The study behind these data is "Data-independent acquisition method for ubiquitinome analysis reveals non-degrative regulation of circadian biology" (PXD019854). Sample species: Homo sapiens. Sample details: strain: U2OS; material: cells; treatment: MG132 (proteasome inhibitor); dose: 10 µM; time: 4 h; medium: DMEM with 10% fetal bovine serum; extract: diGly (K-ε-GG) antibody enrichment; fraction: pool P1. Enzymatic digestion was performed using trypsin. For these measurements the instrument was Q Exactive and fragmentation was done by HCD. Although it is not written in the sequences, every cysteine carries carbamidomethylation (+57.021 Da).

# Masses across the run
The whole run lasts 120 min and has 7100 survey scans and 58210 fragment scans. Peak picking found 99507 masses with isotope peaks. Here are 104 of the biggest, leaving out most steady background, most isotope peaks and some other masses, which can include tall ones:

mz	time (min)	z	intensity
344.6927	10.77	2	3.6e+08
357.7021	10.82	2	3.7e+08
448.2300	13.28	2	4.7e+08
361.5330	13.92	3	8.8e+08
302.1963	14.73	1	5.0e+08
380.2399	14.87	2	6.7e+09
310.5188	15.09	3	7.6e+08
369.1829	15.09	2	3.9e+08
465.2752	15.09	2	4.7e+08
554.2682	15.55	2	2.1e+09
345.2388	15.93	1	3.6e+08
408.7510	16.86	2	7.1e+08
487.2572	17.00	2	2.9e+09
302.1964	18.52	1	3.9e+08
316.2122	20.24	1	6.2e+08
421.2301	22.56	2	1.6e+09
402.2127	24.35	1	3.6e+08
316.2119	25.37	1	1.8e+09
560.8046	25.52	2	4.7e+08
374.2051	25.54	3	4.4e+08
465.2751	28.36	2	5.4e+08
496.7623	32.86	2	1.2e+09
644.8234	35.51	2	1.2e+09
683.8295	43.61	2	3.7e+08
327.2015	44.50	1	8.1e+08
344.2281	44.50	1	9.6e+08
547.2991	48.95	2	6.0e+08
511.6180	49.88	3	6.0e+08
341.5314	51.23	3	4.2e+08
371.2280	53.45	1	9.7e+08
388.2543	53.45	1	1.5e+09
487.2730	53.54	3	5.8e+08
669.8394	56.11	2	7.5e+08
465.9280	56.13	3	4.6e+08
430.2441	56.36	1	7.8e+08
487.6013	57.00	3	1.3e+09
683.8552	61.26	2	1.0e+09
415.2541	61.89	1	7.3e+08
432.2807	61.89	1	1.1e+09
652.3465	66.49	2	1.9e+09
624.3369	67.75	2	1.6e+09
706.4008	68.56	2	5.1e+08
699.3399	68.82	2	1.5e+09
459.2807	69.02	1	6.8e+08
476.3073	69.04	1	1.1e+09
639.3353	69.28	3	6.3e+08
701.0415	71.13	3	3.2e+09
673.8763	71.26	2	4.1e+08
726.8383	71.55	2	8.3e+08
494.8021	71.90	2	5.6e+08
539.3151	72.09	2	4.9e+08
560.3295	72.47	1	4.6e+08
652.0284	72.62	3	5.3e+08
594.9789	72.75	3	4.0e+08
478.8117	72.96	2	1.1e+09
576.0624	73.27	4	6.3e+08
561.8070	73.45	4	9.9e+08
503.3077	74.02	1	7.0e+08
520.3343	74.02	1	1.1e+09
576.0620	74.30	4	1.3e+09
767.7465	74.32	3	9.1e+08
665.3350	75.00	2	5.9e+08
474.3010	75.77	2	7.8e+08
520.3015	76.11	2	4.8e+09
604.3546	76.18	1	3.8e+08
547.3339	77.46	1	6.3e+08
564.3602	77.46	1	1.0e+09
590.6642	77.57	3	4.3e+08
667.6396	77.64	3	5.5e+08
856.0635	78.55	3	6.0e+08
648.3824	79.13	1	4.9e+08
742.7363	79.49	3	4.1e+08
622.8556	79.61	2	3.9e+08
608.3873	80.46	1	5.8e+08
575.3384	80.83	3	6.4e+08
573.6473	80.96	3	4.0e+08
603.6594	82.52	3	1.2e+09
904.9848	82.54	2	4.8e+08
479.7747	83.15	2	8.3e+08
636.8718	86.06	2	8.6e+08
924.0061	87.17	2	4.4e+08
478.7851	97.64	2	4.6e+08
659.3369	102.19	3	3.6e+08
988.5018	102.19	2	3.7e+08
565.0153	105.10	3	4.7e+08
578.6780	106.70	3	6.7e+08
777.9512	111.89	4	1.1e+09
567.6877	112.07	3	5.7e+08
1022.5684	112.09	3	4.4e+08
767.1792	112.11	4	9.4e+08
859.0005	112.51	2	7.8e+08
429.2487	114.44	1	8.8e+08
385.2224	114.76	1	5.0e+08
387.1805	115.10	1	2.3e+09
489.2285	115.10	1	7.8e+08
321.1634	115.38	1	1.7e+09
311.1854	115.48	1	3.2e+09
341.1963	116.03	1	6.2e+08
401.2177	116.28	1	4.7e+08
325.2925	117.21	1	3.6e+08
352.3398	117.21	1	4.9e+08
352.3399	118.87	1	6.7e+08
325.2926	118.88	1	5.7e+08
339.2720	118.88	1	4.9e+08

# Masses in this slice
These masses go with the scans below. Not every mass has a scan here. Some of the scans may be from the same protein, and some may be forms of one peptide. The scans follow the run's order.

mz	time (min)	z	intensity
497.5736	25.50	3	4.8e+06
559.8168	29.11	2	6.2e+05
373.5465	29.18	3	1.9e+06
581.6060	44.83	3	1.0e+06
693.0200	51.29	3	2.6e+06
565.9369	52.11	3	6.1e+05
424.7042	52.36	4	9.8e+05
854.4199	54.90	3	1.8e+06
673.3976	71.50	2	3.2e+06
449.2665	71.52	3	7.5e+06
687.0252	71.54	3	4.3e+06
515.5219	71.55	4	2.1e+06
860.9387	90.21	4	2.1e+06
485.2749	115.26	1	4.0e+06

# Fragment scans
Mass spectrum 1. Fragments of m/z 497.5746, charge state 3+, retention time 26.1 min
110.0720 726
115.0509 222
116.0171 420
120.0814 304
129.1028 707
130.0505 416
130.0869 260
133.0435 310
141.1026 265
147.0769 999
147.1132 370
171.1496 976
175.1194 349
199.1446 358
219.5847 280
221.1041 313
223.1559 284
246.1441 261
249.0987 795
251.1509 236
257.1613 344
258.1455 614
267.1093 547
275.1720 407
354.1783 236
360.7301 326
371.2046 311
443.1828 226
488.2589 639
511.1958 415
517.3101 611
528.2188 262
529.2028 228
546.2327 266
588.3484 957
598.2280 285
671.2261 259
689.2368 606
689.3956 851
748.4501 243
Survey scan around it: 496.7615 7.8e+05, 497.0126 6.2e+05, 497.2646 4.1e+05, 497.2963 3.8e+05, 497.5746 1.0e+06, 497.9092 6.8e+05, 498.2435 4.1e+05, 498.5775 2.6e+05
Assignment: EHFDCLTAK(gg)QK
How sure: secure
Source protein: Intermembrane lipid transfer protein VPS13B (VPS13B, Q7Z7G8)
Fragment annotation:
y1+	147.1132
y2+	275.1720
y3+	517.3101
y4+	588.3484
y5+	689.3956
b2+	267.1093
b4+	529.2028
b5+	689.2368
y1-H2O+	129.1028
y1-NH3+	130.0869
y2-H2O+	257.1613
y2-NH3+	258.1455
b2-H2O+	249.0987
b4-H2O+	511.1958
b5-H2O+	671.2261
b7-H2O++	443.1828
internal K(gg)Q	371.2046
imm H	110.0720
imm F	120.0814
imm C(cam)	133.0435

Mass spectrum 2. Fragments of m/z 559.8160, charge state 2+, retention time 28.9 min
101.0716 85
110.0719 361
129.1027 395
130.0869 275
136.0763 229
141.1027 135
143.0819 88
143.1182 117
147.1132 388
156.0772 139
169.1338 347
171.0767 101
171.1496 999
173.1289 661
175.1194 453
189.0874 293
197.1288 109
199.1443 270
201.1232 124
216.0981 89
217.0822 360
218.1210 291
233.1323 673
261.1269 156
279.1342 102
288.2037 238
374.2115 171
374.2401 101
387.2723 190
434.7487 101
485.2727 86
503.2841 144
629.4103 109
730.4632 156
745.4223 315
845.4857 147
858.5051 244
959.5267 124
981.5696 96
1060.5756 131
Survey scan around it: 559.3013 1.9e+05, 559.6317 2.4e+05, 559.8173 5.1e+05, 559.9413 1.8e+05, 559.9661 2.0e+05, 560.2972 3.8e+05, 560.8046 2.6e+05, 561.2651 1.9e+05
Assignment: M(ox)LIK(gg)ENIK
How sure: secure
Source protein: Intermembrane lipid transfer protein VPS13B (VPS13B, Q7Z7G8)
Fragment annotation:
y1+	147.1132
y3+	374.2401
y4+	503.2841
y5+	745.4223
y6+	858.5051
b2+	261.1269
b3+	374.2115
y1-H2O+	129.1027
y1-NH3+	130.0869
y4-H2O+	485.2727
b2-CH4SO+	197.1288
a2+	233.1323

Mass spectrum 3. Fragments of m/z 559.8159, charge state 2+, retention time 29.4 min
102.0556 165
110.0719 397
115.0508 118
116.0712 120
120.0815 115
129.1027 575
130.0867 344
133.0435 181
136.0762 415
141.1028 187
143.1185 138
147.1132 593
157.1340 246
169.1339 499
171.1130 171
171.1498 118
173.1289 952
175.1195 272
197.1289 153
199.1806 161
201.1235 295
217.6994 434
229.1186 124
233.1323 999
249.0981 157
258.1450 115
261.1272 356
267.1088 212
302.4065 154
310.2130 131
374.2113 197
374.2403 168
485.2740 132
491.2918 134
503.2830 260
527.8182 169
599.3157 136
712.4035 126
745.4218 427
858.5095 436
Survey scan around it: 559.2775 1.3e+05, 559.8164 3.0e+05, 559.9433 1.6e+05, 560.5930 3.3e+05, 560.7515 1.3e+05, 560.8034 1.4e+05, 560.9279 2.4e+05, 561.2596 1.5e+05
Same precursor as scan 2. The peaks in common include that scan's b2+, b3+, y1+, y3+, y4+, y5+ and y6+.
Assignment: M(ox)LIK(gg)ENIK
How sure: secure
Source protein: Intermembrane lipid transfer protein VPS13B (VPS13B, Q7Z7G8)
Fragment annotation:
y1+	147.1132
y3+	374.2403
y4+	503.2830
y5+	745.4218
y6+	858.5095
b2+	261.1272
b3+	374.2113
y1-H2O+	129.1027
y1-NH3+	130.0867
y4-H2O+	485.2740
b2-CH4SO+	197.1289
b3-CH4SO+	310.2130
a2+	233.1323
prec-CH4SO++	527.8182
internal IK(gg)EN	599.3157
imm E	102.0556

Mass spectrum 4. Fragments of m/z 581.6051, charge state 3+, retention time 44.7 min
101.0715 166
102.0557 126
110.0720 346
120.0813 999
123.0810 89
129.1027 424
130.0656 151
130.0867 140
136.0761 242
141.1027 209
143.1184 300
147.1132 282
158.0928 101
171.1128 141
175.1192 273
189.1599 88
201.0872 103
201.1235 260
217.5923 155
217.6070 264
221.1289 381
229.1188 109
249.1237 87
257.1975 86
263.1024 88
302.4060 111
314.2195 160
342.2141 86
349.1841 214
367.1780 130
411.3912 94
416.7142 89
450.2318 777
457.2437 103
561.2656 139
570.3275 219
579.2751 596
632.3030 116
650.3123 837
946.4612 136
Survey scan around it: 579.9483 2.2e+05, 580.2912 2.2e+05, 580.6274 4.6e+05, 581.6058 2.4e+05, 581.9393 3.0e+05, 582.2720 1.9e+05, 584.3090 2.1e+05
Assignment: K(gg)VDIFDGGM(ox)AETSSR
How sure: secure
Source protein: Intermembrane lipid transfer protein VPS13B (VPS13B, Q7Z7G8)
Fragment annotation:
y1+	175.1192
y3+	349.1841
y4+	450.2318
y5+	579.2751
y6+	650.3123
b2+	342.2141
b3+	457.2437
b4+	570.3275
b6++	416.7142
b8+	946.4612
y1-NH3+	158.0928
y5-H2O+	561.2656
y6-H2O+	632.3030
a2+	314.2195
internal AE	201.0872
internal DI-CO	201.1235
internal DI	229.1188
internal FD	263.1024
imm E	102.0557
imm F	120.0813

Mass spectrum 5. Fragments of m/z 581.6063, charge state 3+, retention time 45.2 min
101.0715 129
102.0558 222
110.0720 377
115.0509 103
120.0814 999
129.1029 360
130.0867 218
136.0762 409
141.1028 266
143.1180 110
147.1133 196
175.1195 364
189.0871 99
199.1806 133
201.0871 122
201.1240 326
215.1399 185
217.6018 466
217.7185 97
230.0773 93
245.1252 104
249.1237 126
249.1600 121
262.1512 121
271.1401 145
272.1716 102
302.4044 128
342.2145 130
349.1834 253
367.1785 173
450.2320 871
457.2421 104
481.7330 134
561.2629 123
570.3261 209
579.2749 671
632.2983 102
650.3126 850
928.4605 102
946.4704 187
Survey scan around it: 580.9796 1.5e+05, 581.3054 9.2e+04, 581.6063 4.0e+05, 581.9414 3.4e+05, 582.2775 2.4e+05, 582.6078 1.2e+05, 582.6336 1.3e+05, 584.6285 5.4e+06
The same precursor as scan 4. Shared peaks include scan 4's b3+, b4+, b8+, y1+, y3+, y4+, y5+ and y6+.
Assignment: K(gg)VDIFDGGM(ox)AETSSR
How sure: secure
Source protein: Intermembrane lipid transfer protein VPS13B (VPS13B, Q7Z7G8)
Fragment annotation:
y1+	175.1195
y2+	262.1512
y3+	349.1834
y4+	450.2320
y5+	579.2749
y6+	650.3126
b2+	342.2145
b3+	457.2421
b4+	570.3261
b8+	946.4704
y2-NH3+	245.1252
y5-H2O+	561.2629
y6-H2O+	632.2983
b8-H2O+	928.4605
internal GG	115.0509
internal TS	189.0871
internal AE	201.0871
internal DGG	230.0773
imm E	102.0558
imm F	120.0814

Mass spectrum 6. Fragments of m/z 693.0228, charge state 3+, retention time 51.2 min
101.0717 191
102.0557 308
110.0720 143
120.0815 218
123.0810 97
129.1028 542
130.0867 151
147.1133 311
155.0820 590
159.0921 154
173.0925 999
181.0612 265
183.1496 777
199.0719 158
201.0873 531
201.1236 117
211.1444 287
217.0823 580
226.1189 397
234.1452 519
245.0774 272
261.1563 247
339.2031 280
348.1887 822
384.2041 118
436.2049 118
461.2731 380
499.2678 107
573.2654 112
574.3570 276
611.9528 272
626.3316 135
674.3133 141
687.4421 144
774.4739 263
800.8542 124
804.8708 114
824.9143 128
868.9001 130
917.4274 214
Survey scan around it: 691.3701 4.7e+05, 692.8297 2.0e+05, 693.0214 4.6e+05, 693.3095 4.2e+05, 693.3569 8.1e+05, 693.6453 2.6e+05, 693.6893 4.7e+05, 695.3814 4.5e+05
Assignment: AEPIQCSK(gg)M(ox)QSLLISNK
How sure: secure
Source protein: Intermembrane lipid transfer protein VPS13B (VPS13B, Q7Z7G8)
Fragment annotation:
y1+	147.1133
y2+	261.1563
y3+	348.1887
y4+	461.2731
y5+	574.3570
y6+	687.4421
y7+	774.4739
y15+++	626.3316
b2+	201.0873
y1-H2O+	129.1028
y1-NH3+	130.0867
y13-H2O++	824.9143
a2+	173.0925
internal PIQ	339.2031
imm Q	101.0717
imm E	102.0557

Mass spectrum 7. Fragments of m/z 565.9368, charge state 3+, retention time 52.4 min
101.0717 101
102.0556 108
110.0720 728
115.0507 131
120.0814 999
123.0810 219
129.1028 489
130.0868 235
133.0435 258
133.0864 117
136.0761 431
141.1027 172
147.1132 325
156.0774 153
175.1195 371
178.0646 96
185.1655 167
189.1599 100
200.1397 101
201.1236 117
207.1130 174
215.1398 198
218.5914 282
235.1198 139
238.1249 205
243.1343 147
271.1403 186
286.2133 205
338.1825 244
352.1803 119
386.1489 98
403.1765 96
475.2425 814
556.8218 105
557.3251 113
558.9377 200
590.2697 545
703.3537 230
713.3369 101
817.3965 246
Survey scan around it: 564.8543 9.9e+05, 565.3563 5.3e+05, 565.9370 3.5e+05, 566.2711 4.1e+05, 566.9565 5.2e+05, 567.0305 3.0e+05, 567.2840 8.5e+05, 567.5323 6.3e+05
Assignment: CK(gg)IESFNIDHYR
How sure: secure
Source protein: Intermembrane lipid transfer protein VPS13B (VPS13B, Q7Z7G8)
Fragment annotation:
y1+	175.1195
y2+	338.1825
y3+	475.2425
y3++	238.1249
y4+	590.2697
y5+	703.3537
y5++	352.1803
y6+	817.3965
b2+	403.1765
b2-NH3+	386.1489
a1+	133.0435
internal IE-CO	215.1398
internal IE	243.1343
imm E	102.0556
imm H	110.0720
imm F	120.0814
imm Y	136.0761

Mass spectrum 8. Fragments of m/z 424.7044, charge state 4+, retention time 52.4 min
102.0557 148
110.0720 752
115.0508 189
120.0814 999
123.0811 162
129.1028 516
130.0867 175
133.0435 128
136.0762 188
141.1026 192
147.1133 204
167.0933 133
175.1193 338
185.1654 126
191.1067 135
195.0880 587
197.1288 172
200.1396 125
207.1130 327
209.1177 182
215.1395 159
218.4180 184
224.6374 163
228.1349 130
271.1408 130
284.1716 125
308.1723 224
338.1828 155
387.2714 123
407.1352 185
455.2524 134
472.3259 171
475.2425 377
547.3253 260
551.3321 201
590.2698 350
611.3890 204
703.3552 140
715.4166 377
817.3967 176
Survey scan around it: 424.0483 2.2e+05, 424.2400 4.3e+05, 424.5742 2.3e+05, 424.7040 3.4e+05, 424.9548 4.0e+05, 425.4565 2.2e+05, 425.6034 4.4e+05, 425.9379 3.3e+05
Same neutral mass as scan 7, in a different charge state and at about the same time. Recurring here: scan 7's y1+, y2+, y3+, y4+, y5+ and y6+.
Assignment: CK(gg)IESFNIDHYR
How sure: secure
Source protein: Intermembrane lipid transfer protein VPS13B (VPS13B, Q7Z7G8)
Fragment annotation:
y1+	175.1193
y2+	338.1828
y3+	475.2425
y4+	590.2698
y5+	703.3552
y6+	817.3967
a1+	133.0435
imm E	102.0557
imm H	110.0720
imm F	120.0814
imm Y	136.0762

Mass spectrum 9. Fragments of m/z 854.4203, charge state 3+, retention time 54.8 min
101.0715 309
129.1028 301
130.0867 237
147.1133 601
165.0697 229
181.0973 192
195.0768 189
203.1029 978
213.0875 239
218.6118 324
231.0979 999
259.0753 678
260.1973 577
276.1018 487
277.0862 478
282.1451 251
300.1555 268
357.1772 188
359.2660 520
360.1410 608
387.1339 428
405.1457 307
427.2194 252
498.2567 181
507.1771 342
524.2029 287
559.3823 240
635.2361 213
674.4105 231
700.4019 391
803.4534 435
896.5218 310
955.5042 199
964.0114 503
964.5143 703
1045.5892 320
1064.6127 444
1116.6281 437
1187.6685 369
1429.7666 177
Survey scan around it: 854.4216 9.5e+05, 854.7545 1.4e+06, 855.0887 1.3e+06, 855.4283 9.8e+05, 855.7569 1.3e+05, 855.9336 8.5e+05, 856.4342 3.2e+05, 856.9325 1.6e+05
Assignment: TEEM(ox)QPTVEANQAAK(gg)EDTVVLK
How sure: secure
Source protein: Intermembrane lipid transfer protein VPS13B (VPS13B, Q7Z7G8)
Fragment annotation:
y1+	147.1133
y2+	260.1973
y3+	359.2660
y5+	559.3823
y6+	674.4105
y7+	803.4534
y8+	1045.5892
y9+	1116.6281
y10+	1187.6685
y12+	1429.7666
y17++	964.0114
b2+	231.0979
b3+	360.1410
b4+	507.1771
b5+	635.2361
y1-H2O+	129.1028
y1-NH3+	130.0867
y17-NH3++	955.5042
b2-H2O+	213.0875
a2+	203.1029
internal EM(ox)-H2O	259.0753
internal M(ox)Q	276.1018
internal EM(ox)	277.0862
internal VEA-H2O	282.1451
internal VEA	300.1555
internal EM(ox)Q-H2O	387.1339
internal EM(ox)Q	405.1457
internal PTVE	427.2194
internal PTVEA	498.2567
imm Q	101.0715
y17++ M+1	964.5143

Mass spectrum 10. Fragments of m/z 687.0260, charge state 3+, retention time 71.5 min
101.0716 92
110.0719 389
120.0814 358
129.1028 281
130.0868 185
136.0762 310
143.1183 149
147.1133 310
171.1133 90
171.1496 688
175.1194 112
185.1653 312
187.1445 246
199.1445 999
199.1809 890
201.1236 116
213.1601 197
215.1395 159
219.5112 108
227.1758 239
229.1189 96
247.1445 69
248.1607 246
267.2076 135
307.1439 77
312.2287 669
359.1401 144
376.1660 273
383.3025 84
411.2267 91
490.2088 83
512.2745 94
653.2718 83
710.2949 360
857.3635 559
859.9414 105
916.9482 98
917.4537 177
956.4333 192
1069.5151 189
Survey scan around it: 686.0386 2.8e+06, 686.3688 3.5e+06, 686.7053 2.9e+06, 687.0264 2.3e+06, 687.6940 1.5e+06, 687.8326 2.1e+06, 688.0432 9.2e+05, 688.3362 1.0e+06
Assignment: LLDGTHQQHGFLSLTYTK
How sure: probable
Source protein: Intermembrane lipid transfer protein VPS13B (VPS13B, Q7Z7G8)
Fragment annotation:
y1+	147.1133
y2+	248.1607
y3+	411.2267
y4+	512.2745
y16++	916.9482
b2+	227.1758
y1-H2O+	129.1028
y1-NH3+	130.0868
b10-H2O+	1069.5151
a2+	199.1809
imm Q	101.0716
imm H	110.0719
imm F	120.0814
imm Y	136.0762
y16++ M+1	917.4537

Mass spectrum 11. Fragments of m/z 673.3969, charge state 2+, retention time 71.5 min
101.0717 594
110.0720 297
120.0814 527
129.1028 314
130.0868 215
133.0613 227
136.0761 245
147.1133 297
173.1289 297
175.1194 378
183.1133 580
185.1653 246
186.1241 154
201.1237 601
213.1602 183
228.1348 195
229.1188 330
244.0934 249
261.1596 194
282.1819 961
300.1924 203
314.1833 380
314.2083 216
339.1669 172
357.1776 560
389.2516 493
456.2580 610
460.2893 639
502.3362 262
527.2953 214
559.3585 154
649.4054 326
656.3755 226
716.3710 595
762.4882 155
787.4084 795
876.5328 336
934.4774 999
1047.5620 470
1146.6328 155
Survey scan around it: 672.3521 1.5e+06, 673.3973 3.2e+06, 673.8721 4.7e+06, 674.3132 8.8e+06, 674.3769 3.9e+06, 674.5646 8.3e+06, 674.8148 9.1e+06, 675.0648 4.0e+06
Assignment: LDQINLFLK(gg)K
How sure: secure
Source protein: Intermembrane lipid transfer protein VPS13B (VPS13B, Q7Z7G8)
Fragment annotation:
y1+	147.1133
y2+	389.2516
y3+	502.3362
y4+	649.4054
y5+	762.4882
y6+	876.5328
b2+	229.1188
b3+	357.1776
y1-H2O+	129.1028
y1-NH3+	130.0868
b3-H2O+	339.1669
a2+	201.1237
imm Q	101.0717
imm F	120.0814
Probably co-isolated: VTVLFAGQNIER (2+), giving y1+ 175.1194, b3+ 300.1924, y6+ 716.3710, y7+ 787.4084, y8+ 934.4774, y9+ 1047.5620, y10+ 1146.6328

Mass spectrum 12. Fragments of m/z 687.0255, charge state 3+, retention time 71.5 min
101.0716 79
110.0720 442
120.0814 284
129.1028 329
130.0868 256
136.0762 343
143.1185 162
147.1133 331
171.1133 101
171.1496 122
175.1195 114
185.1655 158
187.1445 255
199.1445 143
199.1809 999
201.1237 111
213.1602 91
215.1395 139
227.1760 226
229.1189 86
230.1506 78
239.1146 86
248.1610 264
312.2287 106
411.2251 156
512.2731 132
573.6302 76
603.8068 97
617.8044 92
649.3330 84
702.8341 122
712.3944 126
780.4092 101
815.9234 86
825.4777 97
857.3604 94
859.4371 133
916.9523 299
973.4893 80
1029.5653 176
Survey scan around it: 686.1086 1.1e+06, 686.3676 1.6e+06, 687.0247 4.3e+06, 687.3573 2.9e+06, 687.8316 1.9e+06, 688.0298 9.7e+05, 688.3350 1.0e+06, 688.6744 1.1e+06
The same precursor as scan 10 and at about the same time. The peaks in common include that scan's b2+, y1+, y2+, y3+, y4+ and y16++.
Assignment: LLDGTHQQHGFLSLTYTK
How sure: secure
Source protein: Intermembrane lipid transfer protein VPS13B (VPS13B, Q7Z7G8)
Fragment annotation:
y1+	147.1133
y2+	248.1610
y3+	411.2251
y4+	512.2731
y6+	712.3944
y7+	825.4777
y9+	1029.5653
y13++	780.4092
y15++	859.4371
y16++	916.9523
y17++	973.4893
y17+++	649.3330
b2+	227.1760
b11++	617.8044
y1-H2O+	129.1028
y1-NH3+	130.0868
y2-H2O+	230.1506
b15-H2O++	815.9234
a2+	199.1809
internal LT-CO	187.1445
internal LS	201.1237
internal LT	215.1395
internal LD	229.1189
internal TH	239.1146
imm Q	101.0716
imm H	110.0720
imm F	120.0814
imm Y	136.0762

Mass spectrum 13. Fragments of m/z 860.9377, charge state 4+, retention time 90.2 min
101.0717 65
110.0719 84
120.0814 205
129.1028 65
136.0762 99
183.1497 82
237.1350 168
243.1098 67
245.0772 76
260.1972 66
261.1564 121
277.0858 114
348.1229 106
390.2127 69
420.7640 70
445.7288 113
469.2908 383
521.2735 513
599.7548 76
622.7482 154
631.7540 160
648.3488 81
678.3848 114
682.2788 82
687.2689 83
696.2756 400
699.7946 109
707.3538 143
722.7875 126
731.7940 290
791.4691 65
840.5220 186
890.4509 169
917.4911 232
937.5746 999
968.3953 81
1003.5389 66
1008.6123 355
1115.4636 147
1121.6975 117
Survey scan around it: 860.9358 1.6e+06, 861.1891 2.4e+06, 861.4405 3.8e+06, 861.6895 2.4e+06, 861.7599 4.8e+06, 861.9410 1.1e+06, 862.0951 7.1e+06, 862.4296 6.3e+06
Assignment: VHPGGTVNQILDEFYGPEK(gg)SLQPIWPYNK
How sure: probable
Source protein: Intermembrane lipid transfer protein VPS13B (VPS13B, Q7Z7G8)
Fragment annotation:
y2+	261.1564
y4+	521.2735
y5+	707.3538
y7+	917.4911
b2+	237.1350
b7+	648.3488
b9+	890.4509
b9++	445.7288
b10+	1003.5389
y1-H2O+	129.1028
imm Q	101.0717
imm H	110.0719
imm F	120.0814
imm Y	136.0762

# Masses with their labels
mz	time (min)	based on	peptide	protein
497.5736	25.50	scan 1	EHFDCLTAK(gg)QK	VPS13B
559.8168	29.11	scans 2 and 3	M(ox)LIK(gg)ENIK	VPS13B
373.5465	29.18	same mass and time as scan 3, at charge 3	M(ox)LIK(gg)ENIK	VPS13B
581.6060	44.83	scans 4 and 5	K(gg)VDIFDGGM(ox)AETSSR	VPS13B
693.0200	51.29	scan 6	AEPIQCSK(gg)M(ox)QSLLISNK	VPS13B
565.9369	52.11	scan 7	CK(gg)IESFNIDHYR	VPS13B
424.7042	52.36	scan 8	CK(gg)IESFNIDHYR	VPS13B
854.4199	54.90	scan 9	TEEM(ox)QPTVEANQAAK(gg)EDTVVLK	VPS13B
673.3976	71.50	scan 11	LDQINLFLK(gg)K	VPS13B
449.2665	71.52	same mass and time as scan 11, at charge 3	LDQINLFLK(gg)K	VPS13B
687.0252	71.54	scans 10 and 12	LLDGTHQQHGFLSLTYTK	VPS13B
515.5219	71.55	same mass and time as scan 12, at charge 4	LLDGTHQQHGFLSLTYTK	VPS13B
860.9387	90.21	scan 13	VHPGGTVNQILDEFYGPEK(gg)SLQPIWPYNK	VPS13B
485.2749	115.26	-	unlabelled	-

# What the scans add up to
- Scans 1, 2, 3, 4, 5, 6, 7, 8, 9, 10, 11, 12 and 13: 9 peptides of Intermembrane lipid transfer protein VPS13B (VPS13B, Q7Z7G8). These scans cover residues 1373-1384, 1438-1455, 1561-1582, 1773-1787, 2060-2069, 2760-2770, 2923-2951, 3265-3272 and 3476-3492 of its 4022 residues.